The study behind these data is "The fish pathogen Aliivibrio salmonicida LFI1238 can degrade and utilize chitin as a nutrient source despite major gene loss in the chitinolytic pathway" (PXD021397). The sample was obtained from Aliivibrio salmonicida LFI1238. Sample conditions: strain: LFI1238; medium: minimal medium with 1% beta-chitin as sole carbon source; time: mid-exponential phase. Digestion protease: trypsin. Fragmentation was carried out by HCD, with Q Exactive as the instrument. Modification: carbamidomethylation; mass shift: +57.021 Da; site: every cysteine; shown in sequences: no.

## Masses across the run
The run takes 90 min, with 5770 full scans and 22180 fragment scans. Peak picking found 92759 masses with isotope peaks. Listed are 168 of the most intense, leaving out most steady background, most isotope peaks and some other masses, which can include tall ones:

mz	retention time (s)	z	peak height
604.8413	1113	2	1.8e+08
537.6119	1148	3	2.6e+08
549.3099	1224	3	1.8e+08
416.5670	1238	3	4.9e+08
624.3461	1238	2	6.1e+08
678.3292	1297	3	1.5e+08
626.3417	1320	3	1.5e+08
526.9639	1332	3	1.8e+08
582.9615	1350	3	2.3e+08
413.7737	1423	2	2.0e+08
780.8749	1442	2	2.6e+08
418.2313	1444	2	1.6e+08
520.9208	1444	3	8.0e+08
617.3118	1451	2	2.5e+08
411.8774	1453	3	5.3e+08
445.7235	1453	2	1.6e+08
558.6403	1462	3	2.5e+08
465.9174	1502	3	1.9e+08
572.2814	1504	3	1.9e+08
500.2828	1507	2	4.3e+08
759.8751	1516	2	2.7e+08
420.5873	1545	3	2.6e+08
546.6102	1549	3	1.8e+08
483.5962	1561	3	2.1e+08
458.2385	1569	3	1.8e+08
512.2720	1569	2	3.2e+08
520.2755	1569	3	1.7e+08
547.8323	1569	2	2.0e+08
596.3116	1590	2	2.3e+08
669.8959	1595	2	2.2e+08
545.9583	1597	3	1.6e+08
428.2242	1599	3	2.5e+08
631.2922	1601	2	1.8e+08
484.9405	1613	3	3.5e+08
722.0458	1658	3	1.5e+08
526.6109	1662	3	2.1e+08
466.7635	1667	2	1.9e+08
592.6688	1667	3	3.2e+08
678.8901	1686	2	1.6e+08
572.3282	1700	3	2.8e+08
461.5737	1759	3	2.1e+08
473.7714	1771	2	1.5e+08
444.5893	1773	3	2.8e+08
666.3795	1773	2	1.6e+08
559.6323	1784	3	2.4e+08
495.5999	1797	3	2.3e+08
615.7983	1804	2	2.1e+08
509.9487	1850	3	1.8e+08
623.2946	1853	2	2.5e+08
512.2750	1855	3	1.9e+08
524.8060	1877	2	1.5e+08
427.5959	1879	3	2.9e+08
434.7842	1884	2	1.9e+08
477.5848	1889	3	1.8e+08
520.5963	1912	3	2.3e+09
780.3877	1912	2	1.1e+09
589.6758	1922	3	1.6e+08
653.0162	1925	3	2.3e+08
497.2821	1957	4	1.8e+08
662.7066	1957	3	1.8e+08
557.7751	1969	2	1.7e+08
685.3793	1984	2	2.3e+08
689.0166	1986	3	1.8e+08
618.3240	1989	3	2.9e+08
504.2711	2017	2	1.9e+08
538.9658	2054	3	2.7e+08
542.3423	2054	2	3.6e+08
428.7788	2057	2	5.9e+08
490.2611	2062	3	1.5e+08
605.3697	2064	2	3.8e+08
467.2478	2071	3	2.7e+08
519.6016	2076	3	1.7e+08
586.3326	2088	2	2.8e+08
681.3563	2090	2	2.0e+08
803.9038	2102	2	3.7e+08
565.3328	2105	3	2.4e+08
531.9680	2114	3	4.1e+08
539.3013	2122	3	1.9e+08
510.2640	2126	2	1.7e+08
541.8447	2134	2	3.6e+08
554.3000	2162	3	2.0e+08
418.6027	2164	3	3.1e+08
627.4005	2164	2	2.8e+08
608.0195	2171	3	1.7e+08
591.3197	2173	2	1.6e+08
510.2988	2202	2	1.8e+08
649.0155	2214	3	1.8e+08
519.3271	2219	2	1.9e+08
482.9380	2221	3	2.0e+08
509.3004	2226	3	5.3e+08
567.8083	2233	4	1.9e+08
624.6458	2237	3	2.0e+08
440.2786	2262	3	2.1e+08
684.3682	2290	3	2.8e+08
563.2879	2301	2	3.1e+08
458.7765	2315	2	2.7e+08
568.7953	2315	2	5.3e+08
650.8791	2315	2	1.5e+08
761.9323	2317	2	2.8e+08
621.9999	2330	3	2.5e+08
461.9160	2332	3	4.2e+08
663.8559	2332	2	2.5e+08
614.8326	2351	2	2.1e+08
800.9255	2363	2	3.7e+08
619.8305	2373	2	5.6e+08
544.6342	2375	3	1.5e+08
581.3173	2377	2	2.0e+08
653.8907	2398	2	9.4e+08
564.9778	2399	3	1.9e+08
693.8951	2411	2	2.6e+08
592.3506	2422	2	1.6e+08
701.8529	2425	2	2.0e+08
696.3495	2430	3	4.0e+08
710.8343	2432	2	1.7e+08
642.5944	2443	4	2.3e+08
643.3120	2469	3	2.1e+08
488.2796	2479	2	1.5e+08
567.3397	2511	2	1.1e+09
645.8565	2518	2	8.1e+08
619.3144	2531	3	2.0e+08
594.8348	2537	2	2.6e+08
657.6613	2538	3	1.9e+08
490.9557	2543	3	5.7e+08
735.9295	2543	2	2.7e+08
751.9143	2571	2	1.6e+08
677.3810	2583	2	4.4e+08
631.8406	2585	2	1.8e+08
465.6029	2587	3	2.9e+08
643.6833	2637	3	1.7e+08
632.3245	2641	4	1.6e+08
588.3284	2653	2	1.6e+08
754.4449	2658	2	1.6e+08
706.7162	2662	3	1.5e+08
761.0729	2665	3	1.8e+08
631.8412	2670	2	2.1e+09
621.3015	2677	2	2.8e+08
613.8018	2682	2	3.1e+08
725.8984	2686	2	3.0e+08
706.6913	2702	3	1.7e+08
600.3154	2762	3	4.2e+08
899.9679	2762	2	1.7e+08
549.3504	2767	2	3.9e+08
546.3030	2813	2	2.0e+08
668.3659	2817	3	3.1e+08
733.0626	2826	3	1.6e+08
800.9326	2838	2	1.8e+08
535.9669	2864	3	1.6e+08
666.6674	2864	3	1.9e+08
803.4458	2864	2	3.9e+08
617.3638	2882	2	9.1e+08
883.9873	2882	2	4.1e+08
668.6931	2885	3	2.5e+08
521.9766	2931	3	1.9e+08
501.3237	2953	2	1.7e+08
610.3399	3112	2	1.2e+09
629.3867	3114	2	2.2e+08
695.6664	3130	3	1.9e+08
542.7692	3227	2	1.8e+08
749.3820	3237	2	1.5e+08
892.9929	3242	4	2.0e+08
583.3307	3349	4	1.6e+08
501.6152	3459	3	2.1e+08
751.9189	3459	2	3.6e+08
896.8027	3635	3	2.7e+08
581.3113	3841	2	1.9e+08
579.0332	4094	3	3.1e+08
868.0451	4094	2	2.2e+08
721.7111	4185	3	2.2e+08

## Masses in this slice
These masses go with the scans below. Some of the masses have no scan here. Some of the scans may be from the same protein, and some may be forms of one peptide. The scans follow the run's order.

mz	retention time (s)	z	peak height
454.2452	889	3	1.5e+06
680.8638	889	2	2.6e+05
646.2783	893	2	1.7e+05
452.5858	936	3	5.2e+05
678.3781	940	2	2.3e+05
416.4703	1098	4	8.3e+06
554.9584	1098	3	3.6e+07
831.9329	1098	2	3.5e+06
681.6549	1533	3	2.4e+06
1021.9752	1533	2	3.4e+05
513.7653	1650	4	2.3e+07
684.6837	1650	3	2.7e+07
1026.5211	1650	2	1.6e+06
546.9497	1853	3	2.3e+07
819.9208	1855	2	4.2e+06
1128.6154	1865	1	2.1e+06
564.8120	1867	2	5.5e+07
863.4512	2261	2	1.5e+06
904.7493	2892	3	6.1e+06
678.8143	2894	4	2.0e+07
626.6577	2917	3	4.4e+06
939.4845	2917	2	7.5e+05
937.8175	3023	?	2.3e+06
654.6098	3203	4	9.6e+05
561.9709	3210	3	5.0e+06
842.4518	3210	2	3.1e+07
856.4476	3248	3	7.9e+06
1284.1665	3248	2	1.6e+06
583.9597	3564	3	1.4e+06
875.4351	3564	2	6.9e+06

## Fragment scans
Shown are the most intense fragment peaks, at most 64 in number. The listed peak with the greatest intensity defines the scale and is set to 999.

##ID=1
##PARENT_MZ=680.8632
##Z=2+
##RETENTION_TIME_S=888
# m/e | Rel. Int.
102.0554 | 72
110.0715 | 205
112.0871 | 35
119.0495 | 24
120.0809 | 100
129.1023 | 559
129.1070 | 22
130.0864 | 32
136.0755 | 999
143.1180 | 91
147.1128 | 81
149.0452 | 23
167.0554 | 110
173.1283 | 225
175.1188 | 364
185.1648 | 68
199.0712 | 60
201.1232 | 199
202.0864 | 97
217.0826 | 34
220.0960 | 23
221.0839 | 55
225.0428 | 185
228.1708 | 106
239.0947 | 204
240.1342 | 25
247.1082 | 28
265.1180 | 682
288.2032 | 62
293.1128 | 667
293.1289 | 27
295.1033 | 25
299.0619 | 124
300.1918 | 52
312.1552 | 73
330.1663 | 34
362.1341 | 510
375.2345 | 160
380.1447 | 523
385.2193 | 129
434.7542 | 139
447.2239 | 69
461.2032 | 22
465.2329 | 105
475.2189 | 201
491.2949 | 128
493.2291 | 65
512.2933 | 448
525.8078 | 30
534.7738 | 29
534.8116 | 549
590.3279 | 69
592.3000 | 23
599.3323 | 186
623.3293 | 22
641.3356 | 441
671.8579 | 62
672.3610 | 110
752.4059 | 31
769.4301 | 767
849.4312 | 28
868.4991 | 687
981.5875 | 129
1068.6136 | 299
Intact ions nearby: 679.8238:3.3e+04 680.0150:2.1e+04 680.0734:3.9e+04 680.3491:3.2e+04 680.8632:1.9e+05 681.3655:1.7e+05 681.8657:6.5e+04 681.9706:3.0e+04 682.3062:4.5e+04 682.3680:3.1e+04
Leading candidate: YESIVKEHSIR
Reliability: 99%
Source protein: Na(+)-translocating NADH-quinone reductase subunit F (nqrF, B6EIC8)
Assignments:
175.1188  y1
288.2032  y2
375.2345  y3
512.2933  y4
641.3356  y5
769.4301  y6
385.2193  y6²⁺
868.4991  y7
434.7542  y7²⁺
981.5875  y8
491.2949  y8²⁺
1068.6136  y9
534.8116  y9²⁺
599.3323  y10²⁺
293.1128  b2
380.1447  b3
493.2291  b4
592.3000  b5
849.4312  b7
623.3293  y5-H2O
752.4059  y6-NH3
525.8078  y9-H2O²⁺
590.3279  y10-H2O²⁺
362.1341  b3-H2O
475.2189  b4-H2O
265.1180  a2
465.2329  a4
671.8579  p-H2O²⁺
173.1283  SI-CO internal
199.0712  ES-H2O internal
201.1232  SI internal
217.0826  ES internal
228.1708  VK internal
300.1918  SIV internal
312.1552  ESI-H2O internal
330.1663  ESI internal
102.0554  imm. E
110.0715  imm. H
112.0871  imm. R-NH3
136.0755  imm. Y

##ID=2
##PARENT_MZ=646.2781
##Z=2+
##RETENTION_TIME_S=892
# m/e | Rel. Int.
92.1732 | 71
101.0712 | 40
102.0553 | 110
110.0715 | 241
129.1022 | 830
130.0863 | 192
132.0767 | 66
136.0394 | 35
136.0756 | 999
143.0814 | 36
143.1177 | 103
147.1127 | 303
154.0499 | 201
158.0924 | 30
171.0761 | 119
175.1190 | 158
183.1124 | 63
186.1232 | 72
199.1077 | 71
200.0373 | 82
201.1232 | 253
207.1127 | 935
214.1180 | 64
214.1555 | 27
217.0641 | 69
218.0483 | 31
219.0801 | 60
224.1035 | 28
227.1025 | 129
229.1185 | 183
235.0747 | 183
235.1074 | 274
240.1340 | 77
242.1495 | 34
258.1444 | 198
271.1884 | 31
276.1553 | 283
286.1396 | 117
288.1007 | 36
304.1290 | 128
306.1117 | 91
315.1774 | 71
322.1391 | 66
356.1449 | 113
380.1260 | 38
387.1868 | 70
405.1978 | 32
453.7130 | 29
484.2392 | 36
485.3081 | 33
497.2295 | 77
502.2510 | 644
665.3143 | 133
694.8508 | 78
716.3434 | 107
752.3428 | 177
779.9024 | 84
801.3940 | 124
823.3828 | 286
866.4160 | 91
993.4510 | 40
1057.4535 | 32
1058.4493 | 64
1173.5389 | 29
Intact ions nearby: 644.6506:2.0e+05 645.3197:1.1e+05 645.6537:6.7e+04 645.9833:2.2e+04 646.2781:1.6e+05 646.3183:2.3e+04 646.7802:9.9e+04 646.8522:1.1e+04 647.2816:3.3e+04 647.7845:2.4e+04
Leading candidate: AYSM(ox)ASYPEEK
Reliability: 99%
Source protein: Na(+)-translocating NADH-quinone reductase subunit F (nqrF, B6EIC8)
Assignments:
147.1127  y1
276.1553  y2
405.1978  y3
502.2510  y4
665.3143  y5
752.3428  y6
823.3828  y7
1057.4535  y9
235.1074  b2
322.1391  b3
129.1022  y1-H2O
130.0863  y1-NH3
258.1444  y2-H2O
387.1868  y3-H2O
484.2392  y4-H2O
993.4510  y9-CH4SO
304.1290  b3-H2O
207.1127  a2
199.1077  PE-CO internal
217.0641  SM(ox)-H2O internal
219.0801  M(ox)A internal
227.1025  PE internal
235.0747  SM(ox) internal
288.1007  SM(ox)A-H2O internal
306.1117  SM(ox)A internal
356.1449  PEE internal
102.0553  imm. E
136.0756  imm. Y

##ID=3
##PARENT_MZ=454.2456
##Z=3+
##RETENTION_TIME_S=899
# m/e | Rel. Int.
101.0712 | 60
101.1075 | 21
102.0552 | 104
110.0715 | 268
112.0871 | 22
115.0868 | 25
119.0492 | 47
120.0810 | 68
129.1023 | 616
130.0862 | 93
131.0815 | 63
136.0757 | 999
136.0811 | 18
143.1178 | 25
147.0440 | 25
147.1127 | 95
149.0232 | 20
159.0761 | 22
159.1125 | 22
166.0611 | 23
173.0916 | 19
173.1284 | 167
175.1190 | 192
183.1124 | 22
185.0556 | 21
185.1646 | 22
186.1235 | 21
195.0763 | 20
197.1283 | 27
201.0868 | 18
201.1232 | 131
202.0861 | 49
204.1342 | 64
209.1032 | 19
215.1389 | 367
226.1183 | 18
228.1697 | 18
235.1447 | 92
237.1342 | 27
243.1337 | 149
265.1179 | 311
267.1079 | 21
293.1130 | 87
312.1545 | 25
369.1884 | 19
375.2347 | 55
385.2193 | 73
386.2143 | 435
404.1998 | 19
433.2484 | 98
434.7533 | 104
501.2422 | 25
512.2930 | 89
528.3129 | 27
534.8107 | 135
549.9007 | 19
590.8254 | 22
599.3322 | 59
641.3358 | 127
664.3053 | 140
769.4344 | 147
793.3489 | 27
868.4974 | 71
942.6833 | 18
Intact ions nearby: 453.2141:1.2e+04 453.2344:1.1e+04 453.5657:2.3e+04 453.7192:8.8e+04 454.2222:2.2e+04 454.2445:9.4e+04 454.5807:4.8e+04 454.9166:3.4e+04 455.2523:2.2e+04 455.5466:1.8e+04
The same neutral mass as scan 1, at another charge and at about the same time. Recurring here: that scan's y4, y5, y6, y6²⁺, y7, y7²⁺, y9²⁺ and y10²⁺.
Leading candidate: YESIVKEHSIR
Reliability: 99%
Source protein: Na(+)-translocating NADH-quinone reductase subunit F (nqrF, B6EIC8)
Assignments:
175.1190  y1
375.2347  y3
512.2930  y4
641.3358  y5
769.4344  y6
385.2193  y6²⁺
868.4974  y7
434.7533  y7²⁺
534.8107  y9²⁺
599.3322  y10²⁺
293.1130  b2
265.1179  a2
173.1284  SI-CO internal
183.1124  SI-H2O internal
201.1232  SI internal
228.1697  VK internal
267.1079  EH internal
101.1075  imm. K
102.0552  imm. E
110.0715  imm. H
112.0871  imm. R-NH3
136.0757  imm. Y

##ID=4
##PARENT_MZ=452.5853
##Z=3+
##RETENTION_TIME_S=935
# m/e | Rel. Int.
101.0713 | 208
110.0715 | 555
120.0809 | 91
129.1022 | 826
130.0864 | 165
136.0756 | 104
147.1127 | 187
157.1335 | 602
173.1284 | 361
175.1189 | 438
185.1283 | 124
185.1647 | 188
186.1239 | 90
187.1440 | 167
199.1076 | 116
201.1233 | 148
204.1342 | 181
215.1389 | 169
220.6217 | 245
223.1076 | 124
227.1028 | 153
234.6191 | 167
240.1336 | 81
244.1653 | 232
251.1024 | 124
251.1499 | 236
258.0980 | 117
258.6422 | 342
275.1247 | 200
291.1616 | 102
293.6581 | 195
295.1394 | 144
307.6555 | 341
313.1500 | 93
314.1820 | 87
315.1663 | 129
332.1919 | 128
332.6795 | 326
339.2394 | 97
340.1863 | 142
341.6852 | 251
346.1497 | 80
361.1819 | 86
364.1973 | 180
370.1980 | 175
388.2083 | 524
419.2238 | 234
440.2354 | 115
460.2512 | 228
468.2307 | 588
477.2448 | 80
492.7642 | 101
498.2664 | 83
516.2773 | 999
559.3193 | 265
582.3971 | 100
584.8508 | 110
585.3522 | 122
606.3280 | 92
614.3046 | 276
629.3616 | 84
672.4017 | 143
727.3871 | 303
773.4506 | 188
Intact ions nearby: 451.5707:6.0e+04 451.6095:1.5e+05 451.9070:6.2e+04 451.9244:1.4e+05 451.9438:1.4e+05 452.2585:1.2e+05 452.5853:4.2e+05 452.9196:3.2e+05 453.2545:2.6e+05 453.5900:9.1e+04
Leading candidate: IHHPELLPSQGK
Reliability: 99%
Source protein: Ribosomal RNA small subunit methyltransferase E (VSAL_I0549, B6EMV5)
Assignments:
147.1127  y1
204.1342  y2
332.1919  y3
419.2238  y4
516.2773  y5
258.6422  y5²⁺
629.3616  y6
251.1499  b2
388.2083  b3
614.3046  b5
307.6555  b5²⁺
727.3871  b6
364.1973  b6²⁺
129.1022  y1-H2O
130.0864  y1-NH3
186.1239  y2-H2O
314.1820  y3-H2O
315.1663  y3-NH3
498.2664  y5-H2O
370.1980  b3-H2O
295.1394  PSQ-H2O internal
313.1500  PSQ internal
340.1863  PEL internal
477.2448  HPEL internal
101.0713  imm. Q
110.0715  imm. H

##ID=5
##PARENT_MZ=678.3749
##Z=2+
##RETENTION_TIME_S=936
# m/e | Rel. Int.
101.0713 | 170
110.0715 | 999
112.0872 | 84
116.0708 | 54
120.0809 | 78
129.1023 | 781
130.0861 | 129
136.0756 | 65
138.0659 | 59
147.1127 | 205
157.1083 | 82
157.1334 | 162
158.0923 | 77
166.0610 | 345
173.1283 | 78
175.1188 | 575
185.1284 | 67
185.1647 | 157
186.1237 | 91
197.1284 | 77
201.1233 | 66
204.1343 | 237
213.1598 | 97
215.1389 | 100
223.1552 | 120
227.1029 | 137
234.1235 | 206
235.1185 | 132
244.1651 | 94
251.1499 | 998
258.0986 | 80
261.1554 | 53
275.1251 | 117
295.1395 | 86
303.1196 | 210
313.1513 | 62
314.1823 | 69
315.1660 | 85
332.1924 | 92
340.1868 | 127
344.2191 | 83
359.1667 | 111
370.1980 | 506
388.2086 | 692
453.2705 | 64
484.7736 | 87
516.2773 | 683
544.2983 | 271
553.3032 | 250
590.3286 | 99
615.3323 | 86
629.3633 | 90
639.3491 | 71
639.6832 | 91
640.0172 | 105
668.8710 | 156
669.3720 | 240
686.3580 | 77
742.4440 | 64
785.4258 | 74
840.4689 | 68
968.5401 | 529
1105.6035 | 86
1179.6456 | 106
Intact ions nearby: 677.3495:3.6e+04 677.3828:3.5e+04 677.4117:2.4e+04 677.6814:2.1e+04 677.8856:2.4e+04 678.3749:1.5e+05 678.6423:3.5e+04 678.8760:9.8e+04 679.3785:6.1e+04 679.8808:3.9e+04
The same neutral mass as scan 4, at another charge and at about the same time. The peaks in common include that scan's b2, b3, y1, y2, y3, y5 and y6.
Leading candidate: IHHPELLPSQGK
Reliability: 99%
Source protein: Ribosomal RNA small subunit methyltransferase E (VSAL_I0549, B6EMV5)
Assignments:
147.1127  y1
204.1343  y2
332.1924  y3
516.2773  y5
629.3633  y6
742.4440  y7
968.5401  y9
484.7736  y9²⁺
1105.6035  y10
553.3032  y10²⁺
251.1499  b2
388.2086  b3
840.4689  b7
129.1023  y1-H2O
130.0861  y1-NH3
186.1237  y2-H2O
314.1823  y3-H2O
315.1660  y3-NH3
544.2983  y10-H2O²⁺
370.1980  b3-H2O
223.1552  a2
669.3720  p-H2O²⁺
227.1029  PE internal
235.1185  HP internal
275.1251  HH internal
295.1395  PSQ-H2O internal
313.1513  PSQ internal
340.1868  PEL internal
453.2705  PELL internal
101.0713  imm. Q
110.0715  imm. H

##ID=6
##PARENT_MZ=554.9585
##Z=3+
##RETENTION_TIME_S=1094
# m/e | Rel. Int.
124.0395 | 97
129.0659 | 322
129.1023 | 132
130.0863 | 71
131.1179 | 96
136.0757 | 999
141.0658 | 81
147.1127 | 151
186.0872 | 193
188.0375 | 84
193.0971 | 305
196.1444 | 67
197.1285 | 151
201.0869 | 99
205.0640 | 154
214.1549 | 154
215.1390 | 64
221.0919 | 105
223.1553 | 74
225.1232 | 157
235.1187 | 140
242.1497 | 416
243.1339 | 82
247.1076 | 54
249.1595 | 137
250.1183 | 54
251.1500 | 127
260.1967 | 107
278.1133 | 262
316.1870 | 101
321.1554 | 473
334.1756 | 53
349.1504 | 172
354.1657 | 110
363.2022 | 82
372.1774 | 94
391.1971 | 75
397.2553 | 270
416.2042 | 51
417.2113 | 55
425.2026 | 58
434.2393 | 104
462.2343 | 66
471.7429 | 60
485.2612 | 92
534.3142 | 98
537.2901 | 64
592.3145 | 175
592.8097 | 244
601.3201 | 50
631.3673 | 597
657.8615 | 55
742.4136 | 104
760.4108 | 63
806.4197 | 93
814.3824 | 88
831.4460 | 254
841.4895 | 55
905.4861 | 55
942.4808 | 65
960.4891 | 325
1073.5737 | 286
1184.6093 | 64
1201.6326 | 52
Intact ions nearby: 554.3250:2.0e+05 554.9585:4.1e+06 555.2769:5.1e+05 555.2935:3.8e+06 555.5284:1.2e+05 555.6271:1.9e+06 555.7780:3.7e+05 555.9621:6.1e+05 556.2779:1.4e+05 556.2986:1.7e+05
Leading candidate: AGGYIQIEAEPHHIK
Reliability: 99%
Source protein: Na(+)-translocating NADH-quinone reductase subunit F (nqrF, B6EIC8)
Assignments:
147.1127  y1
260.1967  y2
397.2553  y3
534.3142  y4
631.3673  y5
316.1870  y5²⁺
760.4108  y6
831.4460  y7
960.4891  y8
1073.5737  y9
537.2901  y9²⁺
1201.6326  y10
601.3201  y10²⁺
657.8615  y11²⁺
129.0659  b2
186.0872  b3
349.1504  b4
462.2343  b5
129.1023  y1-H2O
130.0863  y1-NH3
942.4808  y8-H2O
471.7429  y8-H2O²⁺
1184.6093  y10-NH3
592.3145  y10-H2O²⁺
592.8097  y10-NH3²⁺
321.1554  a4
434.2393  a5
193.0971  GY-CO internal
201.0869  EA internal
214.1549  IQ-CO internal
215.1390  IE-CO internal
221.0919  GY internal
223.1553  HI-CO internal
225.1232  IE-H2O internal
235.1187  PH internal
242.1497  IQ internal
243.1339  IE internal
251.1500  HI internal
278.1133  GGY internal
334.1756  GYI internal
372.1774  PHH internal
391.1971  GGYI internal
485.2612  PHHI internal
136.0757  imm. Y

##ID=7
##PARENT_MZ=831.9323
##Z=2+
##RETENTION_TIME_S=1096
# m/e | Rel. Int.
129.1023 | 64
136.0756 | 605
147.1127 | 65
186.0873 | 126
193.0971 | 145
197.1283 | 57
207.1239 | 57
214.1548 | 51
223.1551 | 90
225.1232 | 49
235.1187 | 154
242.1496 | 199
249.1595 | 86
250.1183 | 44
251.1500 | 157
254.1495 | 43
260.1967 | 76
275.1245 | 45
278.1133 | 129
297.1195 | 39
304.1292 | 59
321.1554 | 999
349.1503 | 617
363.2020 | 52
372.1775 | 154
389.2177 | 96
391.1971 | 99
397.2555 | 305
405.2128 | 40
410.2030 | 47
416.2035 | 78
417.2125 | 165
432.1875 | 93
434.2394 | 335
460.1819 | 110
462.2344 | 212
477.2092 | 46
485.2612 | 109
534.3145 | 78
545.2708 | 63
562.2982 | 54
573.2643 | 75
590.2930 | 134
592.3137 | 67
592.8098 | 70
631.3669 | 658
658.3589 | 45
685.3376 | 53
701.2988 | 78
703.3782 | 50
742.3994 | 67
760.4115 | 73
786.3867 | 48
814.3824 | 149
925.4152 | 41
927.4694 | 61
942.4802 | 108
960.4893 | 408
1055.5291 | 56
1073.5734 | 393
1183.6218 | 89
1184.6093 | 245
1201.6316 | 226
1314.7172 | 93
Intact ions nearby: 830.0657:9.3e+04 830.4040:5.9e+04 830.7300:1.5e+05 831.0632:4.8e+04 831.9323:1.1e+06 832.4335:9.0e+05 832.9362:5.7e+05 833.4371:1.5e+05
Same neutral mass as scan 6, in a different charge state and at about the same time. Recurring here: scan 6's y2, y3, y4, y5, y6, y8, y9 and y10.
Leading candidate: AGGYIQIEAEPHHIK
Reliability: 99%
Source protein: Na(+)-translocating NADH-quinone reductase subunit F (nqrF, B6EIC8)
Assignments:
147.1127  y1
260.1967  y2
397.2555  y3
534.3145  y4
631.3669  y5
760.4115  y6
960.4893  y8
1073.5734  y9
1201.6316  y10
1314.7172  y11
186.0873  b3
349.1503  b4
462.2344  b5
590.2930  b6
703.3782  b7
129.1023  y1-H2O
742.3994  y6-H2O
942.4802  y8-H2O
1183.6218  y10-H2O
1184.6093  y10-NH3
592.3137  y10-H2O²⁺
592.8098  y10-NH3²⁺
573.2643  b6-NH3
321.1554  a4
434.2394  a5
562.2982  a6
207.1239  PH-CO internal
214.1548  IQ-CO internal
223.1551  HI-CO internal
235.1187  PH internal
242.1496  IQ internal
251.1500  HI internal
275.1245  HH internal
278.1133  GGY internal
372.1775  PHH internal
391.1971  GGYI internal
405.2128  YIQ internal
485.2612  PHHI internal
136.0756  imm. Y

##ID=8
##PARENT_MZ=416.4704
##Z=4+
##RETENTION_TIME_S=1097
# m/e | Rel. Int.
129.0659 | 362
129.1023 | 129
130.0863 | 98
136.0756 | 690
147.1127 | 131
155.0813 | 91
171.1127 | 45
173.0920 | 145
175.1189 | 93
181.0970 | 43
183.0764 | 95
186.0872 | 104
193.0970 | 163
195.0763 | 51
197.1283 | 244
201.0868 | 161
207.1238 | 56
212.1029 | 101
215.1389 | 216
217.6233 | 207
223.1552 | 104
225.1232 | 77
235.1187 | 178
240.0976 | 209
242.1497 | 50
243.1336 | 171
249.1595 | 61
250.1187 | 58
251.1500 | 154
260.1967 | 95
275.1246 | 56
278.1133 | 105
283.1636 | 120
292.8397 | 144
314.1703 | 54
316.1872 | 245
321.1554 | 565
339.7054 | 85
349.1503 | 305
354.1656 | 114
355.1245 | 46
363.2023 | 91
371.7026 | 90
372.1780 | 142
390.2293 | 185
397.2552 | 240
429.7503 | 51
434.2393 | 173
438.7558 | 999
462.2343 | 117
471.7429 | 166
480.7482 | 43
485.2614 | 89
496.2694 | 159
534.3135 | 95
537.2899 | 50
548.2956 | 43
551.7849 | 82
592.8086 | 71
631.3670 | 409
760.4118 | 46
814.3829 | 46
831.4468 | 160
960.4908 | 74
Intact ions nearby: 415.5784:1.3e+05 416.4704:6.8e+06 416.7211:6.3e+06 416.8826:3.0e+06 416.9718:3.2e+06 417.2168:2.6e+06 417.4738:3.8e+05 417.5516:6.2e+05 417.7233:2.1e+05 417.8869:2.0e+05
The same neutral mass as scan 6, in a different charge state and at about the same time. Recurring here: scan 6's y3, y4, y5, y5²⁺, y6, y7, y8 and y9²⁺.
Leading candidate: AGGYIQIEAEPHHIK
Reliability: 99%
Source protein: Na(+)-translocating NADH-quinone reductase subunit F (nqrF, B6EIC8)
Assignments:
147.1127  y1
260.1967  y2
397.2552  y3
534.3135  y4
631.3670  y5
316.1872  y5²⁺
760.4118  y6
831.4468  y7
960.4908  y8
480.7482  y8²⁺
537.2899  y9²⁺
129.0659  b2
186.0872  b3
349.1503  b4
462.2343  b5
129.1023  y1-H2O
130.0863  y1-NH3
371.7026  y6-H2O²⁺
471.7429  y8-H2O²⁺
592.8086  y10-NH3²⁺
321.1554  a4
434.2393  a5
278.1133  GGY internal
314.1703  IEA internal
372.1780  PHH internal
485.2614  PHHI internal
136.0756  imm. Y

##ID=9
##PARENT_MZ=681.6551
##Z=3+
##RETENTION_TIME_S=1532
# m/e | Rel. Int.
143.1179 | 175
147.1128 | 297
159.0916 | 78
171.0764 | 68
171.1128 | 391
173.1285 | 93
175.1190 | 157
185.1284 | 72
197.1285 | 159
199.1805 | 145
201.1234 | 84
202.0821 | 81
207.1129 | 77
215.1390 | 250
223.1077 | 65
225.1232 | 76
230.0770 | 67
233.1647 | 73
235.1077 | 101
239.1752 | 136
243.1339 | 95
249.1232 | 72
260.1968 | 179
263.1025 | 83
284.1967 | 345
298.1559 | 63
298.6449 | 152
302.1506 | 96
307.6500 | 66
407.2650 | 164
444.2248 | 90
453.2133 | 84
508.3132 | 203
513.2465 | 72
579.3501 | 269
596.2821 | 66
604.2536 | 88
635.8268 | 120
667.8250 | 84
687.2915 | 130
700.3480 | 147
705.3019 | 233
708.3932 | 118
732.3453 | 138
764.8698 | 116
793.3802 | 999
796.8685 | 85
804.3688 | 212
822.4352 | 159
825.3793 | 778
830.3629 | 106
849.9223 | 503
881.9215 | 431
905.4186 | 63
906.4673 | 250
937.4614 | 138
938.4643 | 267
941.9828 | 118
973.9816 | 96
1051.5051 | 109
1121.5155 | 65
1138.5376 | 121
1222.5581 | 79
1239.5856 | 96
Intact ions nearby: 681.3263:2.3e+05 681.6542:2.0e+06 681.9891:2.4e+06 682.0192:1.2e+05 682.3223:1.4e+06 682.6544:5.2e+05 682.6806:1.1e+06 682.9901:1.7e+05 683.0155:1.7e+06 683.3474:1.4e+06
Leading candidate: KWECTVTSNDNEATFIK
Reliability: 99%
Source protein: Na(+)-translocating NADH-quinone reductase subunit F (nqrF, B6EIC8)
Assignments:
147.1128  y1
260.1968  y2
407.2650  y3
508.3132  y4
579.3501  y5
708.3932  y6
822.4352  y7
937.4614  y8
1051.5051  y9
1138.5376  y10
1239.5856  y11
444.2248  b3
604.2536  b4
705.3019  b5
804.3688  b6
905.4186  b7
453.2133  b7²⁺
1121.5155  y10-NH3
1222.5581  y11-NH3
298.1559  b2-NH3
687.2915  b5-H2O
159.0916  imm. W

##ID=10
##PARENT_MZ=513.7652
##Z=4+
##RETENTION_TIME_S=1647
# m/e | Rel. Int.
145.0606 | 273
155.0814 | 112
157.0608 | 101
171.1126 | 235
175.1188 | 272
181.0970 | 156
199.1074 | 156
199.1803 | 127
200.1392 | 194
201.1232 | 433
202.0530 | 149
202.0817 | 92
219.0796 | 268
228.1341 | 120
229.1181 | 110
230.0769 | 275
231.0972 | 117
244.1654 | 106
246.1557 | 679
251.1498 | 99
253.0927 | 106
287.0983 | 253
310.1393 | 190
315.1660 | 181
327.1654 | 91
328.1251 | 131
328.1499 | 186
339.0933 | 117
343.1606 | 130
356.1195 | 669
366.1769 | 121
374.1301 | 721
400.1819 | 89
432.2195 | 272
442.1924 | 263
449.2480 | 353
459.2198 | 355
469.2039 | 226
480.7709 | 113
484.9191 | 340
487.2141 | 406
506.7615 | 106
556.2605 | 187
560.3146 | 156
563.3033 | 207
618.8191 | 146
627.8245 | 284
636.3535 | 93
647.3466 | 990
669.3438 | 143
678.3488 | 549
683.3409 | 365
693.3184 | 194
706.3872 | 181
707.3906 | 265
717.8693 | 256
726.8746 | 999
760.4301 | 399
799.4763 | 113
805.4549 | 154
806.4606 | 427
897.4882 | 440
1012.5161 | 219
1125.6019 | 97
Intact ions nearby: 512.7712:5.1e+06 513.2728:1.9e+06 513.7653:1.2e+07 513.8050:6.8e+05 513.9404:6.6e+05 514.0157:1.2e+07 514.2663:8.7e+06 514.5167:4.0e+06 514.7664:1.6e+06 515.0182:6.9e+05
Leading candidate: SGGGDILPTELDHISKGEAR
Reliability: 99%
Source protein: Na(+)-translocating NADH-quinone reductase subunit F (nqrF, B6EIC8)
Assignments:
175.1188  y1
246.1557  y2
432.2195  y4
560.3146  y5
647.3466  y6
760.4301  y7
897.4882  y8
449.2480  y8²⁺
1012.5161  y9
506.7615  y9²⁺
1125.6019  y10
563.3033  y10²⁺
627.8245  y11²⁺
678.3488  y12²⁺
726.8746  y13²⁺
484.9191  y13³⁺
145.0606  b2
202.0817  b3
374.1301  b5
487.2141  b6
618.8191  y11-H2O²⁺
669.3438  y12-H2O²⁺
717.8693  y13-H2O²⁺
356.1195  b5-H2O
469.2039  b6-H2O
459.2198  a6
171.1126  PT-CO internal
181.0970  PT-H2O internal
199.1074  PT internal
201.1232  IS internal
229.1181  DI internal
230.0769  GGD internal
231.0972  TE internal
251.1498  HI internal
253.0927  DH internal
287.0983  GGGD internal
310.1393  PTE-H2O internal
315.1660  KGE internal
328.1499  PTE internal
343.1606  GGDI internal
366.1769  LDH internal
556.2605  PTELD internal
693.3184  PTELDH internal

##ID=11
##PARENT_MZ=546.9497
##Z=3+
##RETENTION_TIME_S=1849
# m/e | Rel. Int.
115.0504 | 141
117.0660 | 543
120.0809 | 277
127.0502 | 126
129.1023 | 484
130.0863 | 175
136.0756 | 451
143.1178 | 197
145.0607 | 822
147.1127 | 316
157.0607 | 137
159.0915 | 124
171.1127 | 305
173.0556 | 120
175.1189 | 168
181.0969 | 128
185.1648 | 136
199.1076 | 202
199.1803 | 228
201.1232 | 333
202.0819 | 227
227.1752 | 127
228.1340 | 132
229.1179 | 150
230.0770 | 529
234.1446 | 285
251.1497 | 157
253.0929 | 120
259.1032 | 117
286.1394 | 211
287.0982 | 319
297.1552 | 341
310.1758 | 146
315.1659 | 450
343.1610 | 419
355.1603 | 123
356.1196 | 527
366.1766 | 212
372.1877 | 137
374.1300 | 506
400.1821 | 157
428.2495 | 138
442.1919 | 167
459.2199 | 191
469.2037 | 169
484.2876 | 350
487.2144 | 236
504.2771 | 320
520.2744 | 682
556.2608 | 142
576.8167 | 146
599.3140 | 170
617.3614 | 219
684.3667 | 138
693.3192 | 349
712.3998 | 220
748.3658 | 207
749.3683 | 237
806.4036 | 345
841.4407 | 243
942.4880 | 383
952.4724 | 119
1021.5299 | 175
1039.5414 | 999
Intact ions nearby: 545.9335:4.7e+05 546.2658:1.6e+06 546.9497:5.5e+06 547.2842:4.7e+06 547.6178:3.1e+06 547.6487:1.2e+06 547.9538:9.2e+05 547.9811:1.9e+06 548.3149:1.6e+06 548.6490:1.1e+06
Relative to scan 10, this peptide measures about 413.20 Da lighter. Recurring here: scan 10's b2, b3, b5 and b6. Moved by the same mass: that scan's y5 to 147.1127 (y1 here), y6 to 234.1446 (y2 here), y8 to 484.2876 (y4 here), y9 to 599.3140 (y5 here), y10 to 712.3998 (y6 here).
Leading candidate: SGGGDILPTELDHISK
Reliability: 99%
Source protein: Na(+)-translocating NADH-quinone reductase subunit F (nqrF, B6EIC8)
Assignments:
147.1127  y1
234.1446  y2
484.2876  y4
599.3140  y5
712.3998  y6
841.4407  y7
942.4880  y8
1039.5414  y9
520.2744  y9²⁺
576.8167  y10²⁺
145.0607  b2
202.0819  b3
259.1032  b4
374.1300  b5
487.2144  b6
129.1023  y1-H2O
130.0863  y1-NH3
1021.5299  y9-H2O
127.0502  b2-H2O
356.1196  b5-H2O
469.2037  b6-H2O
117.0660  a2
459.2199  a6
115.0504  GG internal
171.1127  PT-CO internal
173.0556  GD internal
181.0969  PT-H2O internal
199.1076  PT internal
199.1803  IL-CO internal
201.1232  IS internal
227.1752  IL internal
229.1179  DI internal
230.0770  GGD internal
251.1497  HI internal
253.0929  DH internal
286.1394  GDI internal
287.0982  GGGD internal
343.1610  GGDI internal
366.1766  LDH internal
556.2608  PTELD internal
693.3192  PTELDH internal

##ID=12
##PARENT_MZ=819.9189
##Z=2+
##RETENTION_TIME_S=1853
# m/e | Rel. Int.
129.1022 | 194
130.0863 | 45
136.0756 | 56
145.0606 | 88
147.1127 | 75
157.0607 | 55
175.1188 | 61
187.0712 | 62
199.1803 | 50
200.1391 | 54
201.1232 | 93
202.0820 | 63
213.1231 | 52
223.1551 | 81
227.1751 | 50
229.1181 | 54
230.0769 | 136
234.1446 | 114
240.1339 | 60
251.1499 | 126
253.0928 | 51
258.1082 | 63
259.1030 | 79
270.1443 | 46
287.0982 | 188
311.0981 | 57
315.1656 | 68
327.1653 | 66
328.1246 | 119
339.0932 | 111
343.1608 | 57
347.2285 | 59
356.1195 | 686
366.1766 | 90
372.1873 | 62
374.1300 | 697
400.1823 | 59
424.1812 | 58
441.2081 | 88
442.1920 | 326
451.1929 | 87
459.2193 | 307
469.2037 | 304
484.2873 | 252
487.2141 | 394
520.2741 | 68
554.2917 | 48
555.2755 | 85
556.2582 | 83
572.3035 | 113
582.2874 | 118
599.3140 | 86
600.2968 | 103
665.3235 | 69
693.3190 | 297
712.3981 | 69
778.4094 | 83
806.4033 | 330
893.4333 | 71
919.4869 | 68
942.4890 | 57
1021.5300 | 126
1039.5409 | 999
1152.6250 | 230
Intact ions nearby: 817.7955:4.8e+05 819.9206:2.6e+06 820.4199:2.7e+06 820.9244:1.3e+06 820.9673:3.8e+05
Same neutral mass as scan 11, in a different charge state and at about the same time. The peaks in common include that scan's y1, y2, y4, y5, y6, y8, y9 and y9²⁺.
Leading candidate: SGGGDILPTELDHISK
Reliability: 99%
Source protein: Na(+)-translocating NADH-quinone reductase subunit F (nqrF, B6EIC8)
Assignments:
147.1127  y1
234.1446  y2
347.2285  y3
484.2873  y4
599.3140  y5
712.3981  y6
942.4890  y8
1039.5409  y9
520.2741  y9²⁺
1152.6250  y10
145.0606  b2
202.0820  b3
259.1030  b4
374.1300  b5
487.2141  b6
600.2968  b7
129.1022  y1-H2O
130.0863  y1-NH3
1021.5300  y9-H2O
356.1195  b5-H2O
469.2037  b6-H2O
582.2874  b7-H2O
459.2193  a6
572.3035  a7
199.1803  IL-CO internal
201.1232  IS internal
223.1551  HI-CO internal
227.1751  IL internal
229.1181  DI internal
230.0769  GGD internal
251.1499  HI internal
253.0928  DH internal
287.0982  GGGD internal
343.1608  GGDI internal
366.1766  LDH internal
556.2582  PTELD internal
693.3190  PTELDH internal

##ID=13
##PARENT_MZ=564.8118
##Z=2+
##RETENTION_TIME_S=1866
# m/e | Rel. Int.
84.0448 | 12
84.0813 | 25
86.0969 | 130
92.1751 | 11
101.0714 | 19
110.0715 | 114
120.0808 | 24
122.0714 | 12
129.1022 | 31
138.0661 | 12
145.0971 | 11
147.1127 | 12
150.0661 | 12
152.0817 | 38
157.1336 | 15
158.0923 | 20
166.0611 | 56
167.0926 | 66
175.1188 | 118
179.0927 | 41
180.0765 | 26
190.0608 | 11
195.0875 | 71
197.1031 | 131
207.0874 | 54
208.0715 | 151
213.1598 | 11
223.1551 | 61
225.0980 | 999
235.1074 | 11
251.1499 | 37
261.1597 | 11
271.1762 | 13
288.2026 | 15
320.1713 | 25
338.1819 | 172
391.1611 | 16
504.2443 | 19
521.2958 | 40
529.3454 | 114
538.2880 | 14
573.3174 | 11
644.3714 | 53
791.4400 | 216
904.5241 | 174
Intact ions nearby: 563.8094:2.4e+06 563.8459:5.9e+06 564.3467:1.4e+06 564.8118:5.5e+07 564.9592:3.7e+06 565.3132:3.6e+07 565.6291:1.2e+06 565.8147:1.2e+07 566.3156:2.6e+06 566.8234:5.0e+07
Leading candidate: SHIFDQLLR
Reliability: 99%
Source protein: Na(+)-translocating NADH-quinone reductase subunit F (nqrF, B6EIC8)
Assignments:
175.1188  y1
288.2026  y2
529.3454  y4
644.3714  y5
791.4400  y6
904.5241  y7
521.2958  y8²⁺
225.0980  b2
338.1819  b3
158.0923  y1-NH3
271.1762  y2-NH3
207.0874  b2-H2O
320.1713  b3-H2O
197.1031  a2
223.1551  HI-CO internal
251.1499  HI internal
261.1597  IF internal
391.1611  FDQ internal
504.2443  IFDQ internal
84.0448  imm. Q-NH3
86.0969  imm. L/I
101.0714  imm. Q
110.0715  imm. H
120.0808  imm. F

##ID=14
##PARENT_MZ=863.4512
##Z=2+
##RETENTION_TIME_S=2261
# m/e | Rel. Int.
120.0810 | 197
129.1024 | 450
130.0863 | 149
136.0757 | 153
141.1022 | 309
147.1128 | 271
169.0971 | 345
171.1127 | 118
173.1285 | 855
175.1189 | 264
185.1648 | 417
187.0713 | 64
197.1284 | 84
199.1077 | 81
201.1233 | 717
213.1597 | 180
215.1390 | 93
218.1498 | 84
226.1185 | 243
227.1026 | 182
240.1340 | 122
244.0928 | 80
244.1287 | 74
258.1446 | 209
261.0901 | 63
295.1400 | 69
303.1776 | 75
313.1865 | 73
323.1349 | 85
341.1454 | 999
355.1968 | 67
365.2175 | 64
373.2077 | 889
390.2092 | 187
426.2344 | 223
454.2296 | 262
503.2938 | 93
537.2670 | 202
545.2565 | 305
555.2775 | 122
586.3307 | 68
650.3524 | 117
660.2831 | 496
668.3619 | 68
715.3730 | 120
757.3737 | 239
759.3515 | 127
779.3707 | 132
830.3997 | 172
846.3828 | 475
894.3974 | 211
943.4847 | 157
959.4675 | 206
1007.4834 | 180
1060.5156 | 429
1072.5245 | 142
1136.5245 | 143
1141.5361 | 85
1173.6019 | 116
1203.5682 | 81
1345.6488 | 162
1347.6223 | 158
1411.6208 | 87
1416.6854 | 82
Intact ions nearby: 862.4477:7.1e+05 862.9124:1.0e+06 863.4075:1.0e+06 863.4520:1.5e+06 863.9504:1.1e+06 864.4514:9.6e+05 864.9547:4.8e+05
Leading candidate: LVPAGDITISVN(deam)GDPEK
Reliability: 99%
Source protein: Na(+)-translocating NADH-quinone reductase subunit F (nqrF, B6EIC8)
Assignments:
147.1128  y1
373.2077  y3
545.2565  y5
660.2831  y6
759.3515  y7
846.3828  y8
959.4675  y9
1060.5156  y10
1173.6019  y11
1345.6488  y13
1416.6854  y14
757.3737  y15²⁺
213.1597  b2
129.1024  y1-H2O
130.0863  y1-NH3
258.1446  y2-H2O
355.1968  y3-H2O
185.1648  a2
226.1185  PAG internal
244.0928  AGD internal
341.1454  PAGD internal
454.2296  PAGDI internal
555.2775  PAGDIT internal

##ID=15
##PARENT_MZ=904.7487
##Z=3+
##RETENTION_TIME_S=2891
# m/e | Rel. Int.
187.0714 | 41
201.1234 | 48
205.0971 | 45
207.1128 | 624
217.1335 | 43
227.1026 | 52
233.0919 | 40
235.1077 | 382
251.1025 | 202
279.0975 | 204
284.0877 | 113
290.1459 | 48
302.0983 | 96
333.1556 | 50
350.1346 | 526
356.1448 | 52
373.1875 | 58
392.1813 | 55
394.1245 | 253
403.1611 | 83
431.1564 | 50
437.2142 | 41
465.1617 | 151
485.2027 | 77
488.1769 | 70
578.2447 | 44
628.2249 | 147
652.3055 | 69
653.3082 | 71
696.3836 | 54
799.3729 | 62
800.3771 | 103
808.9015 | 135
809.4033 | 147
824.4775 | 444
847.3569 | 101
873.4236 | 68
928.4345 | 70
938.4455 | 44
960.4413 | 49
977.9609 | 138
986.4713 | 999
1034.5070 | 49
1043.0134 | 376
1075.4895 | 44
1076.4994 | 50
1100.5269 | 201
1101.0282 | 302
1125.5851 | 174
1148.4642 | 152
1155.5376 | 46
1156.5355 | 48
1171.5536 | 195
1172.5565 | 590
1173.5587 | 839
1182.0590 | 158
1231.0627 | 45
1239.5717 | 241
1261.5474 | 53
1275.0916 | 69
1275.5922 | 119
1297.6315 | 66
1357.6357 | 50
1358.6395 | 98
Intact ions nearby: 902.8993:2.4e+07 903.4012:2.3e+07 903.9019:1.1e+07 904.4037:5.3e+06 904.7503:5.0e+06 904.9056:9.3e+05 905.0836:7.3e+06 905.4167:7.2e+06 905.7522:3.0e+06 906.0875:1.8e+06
Leading candidate: YADYDIPEEYRGDWDKFNLFR
Reliability: 99%
Source protein: Na(+)-translocating NADH-quinone reductase subunit F (nqrF, B6EIC8)
Assignments:
696.3836  y5
824.4775  y6
1125.5851  y8
1297.6315  y10
808.9015  y12²⁺
873.4236  y13²⁺
986.4713  y15²⁺
1043.0134  y16²⁺
1100.5269  y17²⁺
1182.0590  y18²⁺
1239.5717  y19²⁺
1275.0916  y20²⁺
235.1077  b2
350.1346  b3
628.2249  b5
977.9609  y15-NH3²⁺
1034.5070  y16-NH3²⁺
1231.0627  y19-NH3²⁺
207.1128  a2
187.0714  AD internal
227.1026  PE internal
251.1025  DY-CO internal
279.0975  DY internal
356.1448  PEE internal
392.1813  YDI internal
394.1245  DYD internal
465.1617  ADYD internal
809.4033  y12²⁺+i
1101.0282  y17²⁺+i
1275.5922  y20²⁺+i

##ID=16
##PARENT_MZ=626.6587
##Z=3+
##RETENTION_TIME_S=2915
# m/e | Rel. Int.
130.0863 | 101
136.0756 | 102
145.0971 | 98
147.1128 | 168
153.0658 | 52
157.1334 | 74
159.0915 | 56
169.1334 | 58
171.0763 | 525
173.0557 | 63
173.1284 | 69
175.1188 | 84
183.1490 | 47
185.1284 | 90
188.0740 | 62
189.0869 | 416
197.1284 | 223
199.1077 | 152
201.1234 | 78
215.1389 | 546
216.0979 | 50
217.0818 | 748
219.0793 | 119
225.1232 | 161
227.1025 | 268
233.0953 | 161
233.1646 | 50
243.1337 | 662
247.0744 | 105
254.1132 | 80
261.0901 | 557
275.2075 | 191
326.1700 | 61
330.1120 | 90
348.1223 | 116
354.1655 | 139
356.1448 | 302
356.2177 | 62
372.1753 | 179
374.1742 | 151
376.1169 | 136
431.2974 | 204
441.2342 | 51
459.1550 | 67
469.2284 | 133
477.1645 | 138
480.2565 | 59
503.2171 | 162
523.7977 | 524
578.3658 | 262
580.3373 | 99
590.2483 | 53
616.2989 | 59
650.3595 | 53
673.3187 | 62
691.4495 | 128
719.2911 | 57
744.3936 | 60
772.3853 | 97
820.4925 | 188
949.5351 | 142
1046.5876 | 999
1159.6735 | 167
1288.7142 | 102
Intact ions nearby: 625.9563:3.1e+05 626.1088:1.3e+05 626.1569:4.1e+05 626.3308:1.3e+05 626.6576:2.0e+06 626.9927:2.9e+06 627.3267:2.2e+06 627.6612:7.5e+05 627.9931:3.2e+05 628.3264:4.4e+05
Leading candidate: TDMEIELPEEIFGVKK
Reliability: 99%
Source protein: Na(+)-translocating NADH-quinone reductase subunit F (nqrF, B6EIC8)
Assignments:
147.1128  y1
275.2075  y2
431.2974  y4
578.3658  y5
691.4495  y6
820.4925  y7
949.5351  y8
1046.5876  y9
523.7977  y9²⁺
1159.6735  y10
580.3373  y10²⁺
1288.7142  y11
217.0818  b2
348.1223  b3
477.1645  b4
590.2483  b5
719.2911  b6
130.0863  y1-NH3
330.1120  b3-H2O
459.1550  b4-H2O
189.0869  a2
199.1077  PE-CO internal
215.1389  EI-CO internal
219.0793  DM-CO internal
225.1232  EI-H2O internal
227.1025  PE internal
233.0953  ME-CO internal
243.1337  EI internal
247.0744  DM internal
261.0901  ME internal
354.1655  EIE-H2O internal
356.1448  PEE internal
356.2177  IEL internal
372.1753  EIE internal
374.1742  MEI internal
376.1169  DME internal
469.2284  ELPE internal
503.2171  MEIE internal
616.2989  PEEIF internal
673.3187  PEEIFG internal

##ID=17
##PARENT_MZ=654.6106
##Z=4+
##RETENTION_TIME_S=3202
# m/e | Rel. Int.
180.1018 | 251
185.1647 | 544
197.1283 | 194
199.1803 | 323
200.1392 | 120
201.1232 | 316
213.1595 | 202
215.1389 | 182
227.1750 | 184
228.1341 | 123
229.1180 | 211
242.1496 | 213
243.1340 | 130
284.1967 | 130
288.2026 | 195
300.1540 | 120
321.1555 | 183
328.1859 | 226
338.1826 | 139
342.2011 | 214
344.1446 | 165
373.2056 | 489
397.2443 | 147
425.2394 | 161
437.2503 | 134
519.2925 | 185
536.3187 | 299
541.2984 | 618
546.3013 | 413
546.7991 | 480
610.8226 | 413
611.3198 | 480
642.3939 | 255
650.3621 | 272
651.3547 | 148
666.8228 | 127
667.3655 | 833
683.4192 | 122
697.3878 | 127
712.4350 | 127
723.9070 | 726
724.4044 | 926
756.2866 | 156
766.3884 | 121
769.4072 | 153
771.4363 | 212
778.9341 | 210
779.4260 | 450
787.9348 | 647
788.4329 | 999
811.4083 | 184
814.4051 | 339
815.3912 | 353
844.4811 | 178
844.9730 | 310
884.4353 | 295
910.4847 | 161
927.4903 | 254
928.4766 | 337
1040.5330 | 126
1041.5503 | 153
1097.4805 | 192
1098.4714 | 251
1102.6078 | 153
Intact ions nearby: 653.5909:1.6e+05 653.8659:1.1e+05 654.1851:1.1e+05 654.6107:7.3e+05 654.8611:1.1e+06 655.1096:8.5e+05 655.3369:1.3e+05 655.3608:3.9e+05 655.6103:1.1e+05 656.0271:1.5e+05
Leading candidate: unknown

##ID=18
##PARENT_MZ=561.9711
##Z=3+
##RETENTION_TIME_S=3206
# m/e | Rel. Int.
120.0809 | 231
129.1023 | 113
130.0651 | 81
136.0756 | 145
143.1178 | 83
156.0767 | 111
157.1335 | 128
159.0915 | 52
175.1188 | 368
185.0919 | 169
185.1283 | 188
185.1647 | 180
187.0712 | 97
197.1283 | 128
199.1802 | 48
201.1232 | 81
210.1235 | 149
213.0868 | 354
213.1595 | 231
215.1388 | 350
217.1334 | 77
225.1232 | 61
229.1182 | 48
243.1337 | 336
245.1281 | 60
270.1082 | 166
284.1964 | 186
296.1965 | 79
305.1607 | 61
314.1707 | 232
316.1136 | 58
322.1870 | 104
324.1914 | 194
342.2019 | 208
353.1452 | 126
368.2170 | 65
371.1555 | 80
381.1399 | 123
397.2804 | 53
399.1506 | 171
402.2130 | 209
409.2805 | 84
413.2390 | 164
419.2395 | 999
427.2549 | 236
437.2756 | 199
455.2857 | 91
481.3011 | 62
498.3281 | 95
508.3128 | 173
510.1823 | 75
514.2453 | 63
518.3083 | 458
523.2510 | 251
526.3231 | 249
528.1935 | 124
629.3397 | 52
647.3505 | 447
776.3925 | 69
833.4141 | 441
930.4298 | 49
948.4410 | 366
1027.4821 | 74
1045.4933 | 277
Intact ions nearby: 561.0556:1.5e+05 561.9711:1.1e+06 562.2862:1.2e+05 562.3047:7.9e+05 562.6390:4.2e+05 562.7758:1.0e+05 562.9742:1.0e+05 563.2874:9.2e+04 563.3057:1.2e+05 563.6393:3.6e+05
Leading candidate: ELVLAIPDGEEVPFR
Reliability: 99%
Source protein: Na(+)-translocating NADH-quinone reductase subunit F (nqrF, B6EIC8)
Assignments:
175.1188  y1
322.1870  y2
419.2395  y3
210.1235  y3²⁺
518.3083  y4
647.3505  y5
776.3925  y6
833.4141  y7
948.4410  y8
1045.4933  y9
523.2510  y9²⁺
243.1337  b2
342.2019  b3
455.2857  b4
526.3231  b5
305.1607  y2-NH3
402.2130  y3-NH3
629.3397  y5-H2O
930.4298  y8-H2O
1027.4821  y9-H2O
514.2453  y9-H2O²⁺
225.1232  b2-H2O
324.1914  b3-H2O
437.2756  b4-H2O
508.3128  b5-H2O
215.1388  a2
498.3281  a5
157.1335  LA-CO internal
185.0919  PD-CO internal
185.1283  LA internal
185.1647  LV-CO internal
187.0712  GE internal
197.1283  VP internal
201.1232  EV-CO internal
213.0868  PD internal
213.1595  LV internal
217.1334  PF-CO internal
229.1182  EV internal
245.1281  PF internal
270.1082  PDG internal
284.1964  VLA internal
316.1136  GEE internal
397.2804  LVLA internal
399.1506  PDGE internal
528.1935  PDGEE internal
120.0809  imm. F

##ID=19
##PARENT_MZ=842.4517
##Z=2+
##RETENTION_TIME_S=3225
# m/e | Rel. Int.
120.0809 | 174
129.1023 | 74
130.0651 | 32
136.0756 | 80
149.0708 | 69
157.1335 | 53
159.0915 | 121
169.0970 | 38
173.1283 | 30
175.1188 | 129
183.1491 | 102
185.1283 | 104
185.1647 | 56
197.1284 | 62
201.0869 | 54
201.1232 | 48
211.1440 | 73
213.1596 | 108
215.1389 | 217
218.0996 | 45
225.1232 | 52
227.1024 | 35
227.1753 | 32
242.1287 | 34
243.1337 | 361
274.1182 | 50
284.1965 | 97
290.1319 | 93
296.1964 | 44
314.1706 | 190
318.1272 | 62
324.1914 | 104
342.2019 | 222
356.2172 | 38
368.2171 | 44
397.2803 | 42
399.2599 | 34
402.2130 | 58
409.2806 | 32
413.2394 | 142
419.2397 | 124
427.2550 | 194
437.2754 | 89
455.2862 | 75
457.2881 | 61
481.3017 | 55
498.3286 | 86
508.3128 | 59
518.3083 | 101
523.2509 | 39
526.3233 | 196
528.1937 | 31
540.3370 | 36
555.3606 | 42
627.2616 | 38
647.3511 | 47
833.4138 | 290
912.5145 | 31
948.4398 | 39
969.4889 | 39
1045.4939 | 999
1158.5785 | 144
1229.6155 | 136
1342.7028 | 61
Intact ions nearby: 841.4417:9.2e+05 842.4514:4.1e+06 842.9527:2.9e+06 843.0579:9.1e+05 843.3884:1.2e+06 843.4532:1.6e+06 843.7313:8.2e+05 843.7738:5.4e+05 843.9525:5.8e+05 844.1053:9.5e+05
The same neutral mass as scan 18, in a different charge state and at about the same time. The peaks in common include that scan's y1, y3, y4, y5, y7, y8, y9 and y9²⁺.
Leading candidate: ELVLAIPDGEEVPFR
Reliability: 99%
Source protein: Na(+)-translocating NADH-quinone reductase subunit F (nqrF, B6EIC8)
Assignments:
175.1188  y1
419.2397  y3
518.3083  y4
647.3511  y5
833.4138  y7
948.4398  y8
1045.4939  y9
523.2509  y9²⁺
1158.5785  y10
1229.6155  y11
1342.7028  y12
243.1337  b2
342.2019  b3
455.2862  b4
526.3233  b5
402.2130  y3-NH3
225.1232  b2-H2O
324.1914  b3-H2O
437.2754  b4-H2O
508.3128  b5-H2O
215.1389  a2
498.3286  a5
157.1335  LA-CO internal
183.1491  IP-CO internal
185.1283  LA internal
185.1647  LV-CO internal
197.1284  VP internal
211.1440  IP internal
213.1596  LV internal
284.1965  VLA internal
397.2803  LVLA internal
528.1937  PDGEE internal
627.2616  PDGEEV internal
120.0809  imm. F

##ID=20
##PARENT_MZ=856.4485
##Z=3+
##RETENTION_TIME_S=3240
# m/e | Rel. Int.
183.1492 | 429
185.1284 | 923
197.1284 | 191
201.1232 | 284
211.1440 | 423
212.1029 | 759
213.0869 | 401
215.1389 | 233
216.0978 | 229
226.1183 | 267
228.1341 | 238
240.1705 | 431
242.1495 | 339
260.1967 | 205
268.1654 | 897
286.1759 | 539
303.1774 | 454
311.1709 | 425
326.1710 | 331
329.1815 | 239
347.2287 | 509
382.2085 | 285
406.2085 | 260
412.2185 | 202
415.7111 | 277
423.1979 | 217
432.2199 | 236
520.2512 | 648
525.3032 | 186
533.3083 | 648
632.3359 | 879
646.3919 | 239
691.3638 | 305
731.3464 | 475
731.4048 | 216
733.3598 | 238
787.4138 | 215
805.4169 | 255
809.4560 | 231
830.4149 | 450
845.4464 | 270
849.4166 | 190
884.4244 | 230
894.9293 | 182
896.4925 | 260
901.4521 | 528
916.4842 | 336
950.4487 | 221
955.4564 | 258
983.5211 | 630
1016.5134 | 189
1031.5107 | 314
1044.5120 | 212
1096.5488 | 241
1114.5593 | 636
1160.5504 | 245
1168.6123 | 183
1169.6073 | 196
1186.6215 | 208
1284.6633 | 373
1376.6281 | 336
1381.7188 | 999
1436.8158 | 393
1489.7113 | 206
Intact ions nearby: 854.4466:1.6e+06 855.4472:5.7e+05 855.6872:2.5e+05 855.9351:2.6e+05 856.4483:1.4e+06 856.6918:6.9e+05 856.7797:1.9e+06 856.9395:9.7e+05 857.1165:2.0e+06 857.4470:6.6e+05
Leading candidate: IATPPPNNPNVAPGIMSSYIWSLK
Reliability: 99%
Source protein: Na(+)-translocating NADH-quinone reductase subunit F (nqrF, B6EIC8)
Assignments:
260.1967  y2
347.2287  y3
533.3083  y4
646.3919  y5
809.4560  y6
896.4925  y7
983.5211  y8
1114.5593  y9
1284.6633  y11
1381.7188  y12
185.1284  b2
286.1759  b3
805.4169  b8
1016.5134  b10
1186.6215  b12
1096.5488  y9-H2O
268.1654  b3-H2O
787.4138  b8-H2O
1168.6123  b12-H2O
226.1183  APG internal
311.1709  PNV internal
382.2085  PNVA internal
406.2085  PPPN internal
423.1979  PPNN internal
520.2512  PPPNN internal
1169.6073  b12-H2O+i

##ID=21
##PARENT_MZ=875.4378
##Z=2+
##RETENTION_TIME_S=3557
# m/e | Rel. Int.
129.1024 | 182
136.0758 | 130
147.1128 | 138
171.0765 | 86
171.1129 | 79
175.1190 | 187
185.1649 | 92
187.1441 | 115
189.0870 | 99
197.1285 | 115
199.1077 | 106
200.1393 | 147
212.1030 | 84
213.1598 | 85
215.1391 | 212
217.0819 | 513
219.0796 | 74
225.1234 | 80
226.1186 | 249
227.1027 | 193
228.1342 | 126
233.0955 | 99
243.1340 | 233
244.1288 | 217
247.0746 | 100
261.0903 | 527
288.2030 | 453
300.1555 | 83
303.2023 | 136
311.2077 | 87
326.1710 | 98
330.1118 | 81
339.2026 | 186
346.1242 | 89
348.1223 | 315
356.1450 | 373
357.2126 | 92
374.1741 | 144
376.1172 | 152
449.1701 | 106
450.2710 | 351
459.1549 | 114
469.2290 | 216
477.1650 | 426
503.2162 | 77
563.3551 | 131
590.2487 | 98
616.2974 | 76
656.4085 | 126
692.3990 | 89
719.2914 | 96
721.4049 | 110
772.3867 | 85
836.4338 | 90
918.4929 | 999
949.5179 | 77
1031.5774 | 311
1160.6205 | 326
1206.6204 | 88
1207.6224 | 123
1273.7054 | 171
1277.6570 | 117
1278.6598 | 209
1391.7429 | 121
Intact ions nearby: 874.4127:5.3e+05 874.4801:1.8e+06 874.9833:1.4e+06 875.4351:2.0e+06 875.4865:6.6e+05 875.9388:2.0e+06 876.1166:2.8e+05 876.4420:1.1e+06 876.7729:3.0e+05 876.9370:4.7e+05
Relative to scan 16, the neutral mass is about 128.09 Da lighter. Recurring here: that scan's b2, b3, b4, b5, b6 and y1. Moved by the same mass: that scan's y4 to 303.2023 (y3 here), y5 to 450.2710 (y4 here), y6 to 563.3551 (y5 here), y7 to 692.3990 (y6 here), y9 to 918.4929 (y8 here).
Leading candidate: TDMEIELPEEIFGVK
Reliability: 99%
Source protein: Na(+)-translocating NADH-quinone reductase subunit F (nqrF, B6EIC8)
Assignments:
147.1128  y1
303.2023  y3
450.2710  y4
563.3551  y5
692.3990  y6
918.4929  y8
1031.5774  y9
1160.6205  y10
1273.7054  y11
217.0819  b2
348.1223  b3
477.1650  b4
590.2487  b5
719.2914  b6
129.1024  y1-H2O
330.1118  b3-H2O
459.1549  b4-H2O
189.0870  a2
449.1701  a4
356.1450  PEE internal
374.1741  MEI internal
376.1172  DME internal
469.2290  ELPE internal
503.2162  MEIE internal
616.2974  PEEIF internal

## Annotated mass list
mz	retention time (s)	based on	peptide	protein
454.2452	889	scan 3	YESIVKEHSIR	nqrF
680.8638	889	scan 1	YESIVKEHSIR	nqrF
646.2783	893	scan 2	AYSM(ox)ASYPEEK	nqrF
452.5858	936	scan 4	IHHPELLPSQGK	Ribosomal RNA small subunit methyltransferase E (B6EMV5)
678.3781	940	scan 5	IHHPELLPSQGK	Ribosomal RNA small subunit methyltransferase E (B6EMV5)
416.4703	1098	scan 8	AGGYIQIEAEPHHIK	nqrF
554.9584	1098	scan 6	AGGYIQIEAEPHHIK	nqrF
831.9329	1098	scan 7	AGGYIQIEAEPHHIK	nqrF
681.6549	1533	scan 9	KWECTVTSNDNEATFIK	nqrF
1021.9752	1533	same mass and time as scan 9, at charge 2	KWECTVTSNDNEATFIK	nqrF
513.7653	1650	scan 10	SGGGDILPTELDHISKGEAR	nqrF
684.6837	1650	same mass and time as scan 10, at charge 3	SGGGDILPTELDHISKGEAR	nqrF
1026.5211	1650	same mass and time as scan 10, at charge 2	SGGGDILPTELDHISKGEAR	nqrF
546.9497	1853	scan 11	SGGGDILPTELDHISK	nqrF
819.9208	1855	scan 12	SGGGDILPTELDHISK	nqrF
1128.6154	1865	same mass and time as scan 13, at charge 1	SHIFDQLLR	nqrF
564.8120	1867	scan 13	SHIFDQLLR	nqrF
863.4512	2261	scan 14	LVPAGDITISVN(deam)GDPEK	nqrF
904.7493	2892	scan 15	YADYDIPEEYRGDWDKFNLFR	nqrF
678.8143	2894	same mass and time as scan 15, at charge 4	YADYDIPEEYRGDWDKFNLFR	nqrF
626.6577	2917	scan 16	TDMEIELPEEIFGVKK	nqrF
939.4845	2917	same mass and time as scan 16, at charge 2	TDMEIELPEEIFGVKK	nqrF
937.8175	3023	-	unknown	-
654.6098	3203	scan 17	unknown	-
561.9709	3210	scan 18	ELVLAIPDGEEVPFR	nqrF
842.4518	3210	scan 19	ELVLAIPDGEEVPFR	nqrF
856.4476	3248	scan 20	IATPPPNNPNVAPGIMSSYIWSLK	nqrF
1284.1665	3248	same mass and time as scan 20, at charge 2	IATPPPNNPNVAPGIMSSYIWSLK	nqrF
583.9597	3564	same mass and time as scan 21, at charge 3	TDMEIELPEEIFGVK	nqrF
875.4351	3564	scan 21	TDMEIELPEEIFGVK	nqrF

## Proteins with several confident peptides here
- Scans 1, 2, 3, 6, 7, 8, 9, 10, 11, 12, 13, 14, 15, 16, 18, 19, 20 and 21: 13 peptides of Na(+)-translocating NADH-quinone reductase subunit F (nqrF, B6EIC8). These scans cover residues 29-45, 85-104, 117-221, 230-253 and 290-298 of its 408 residues.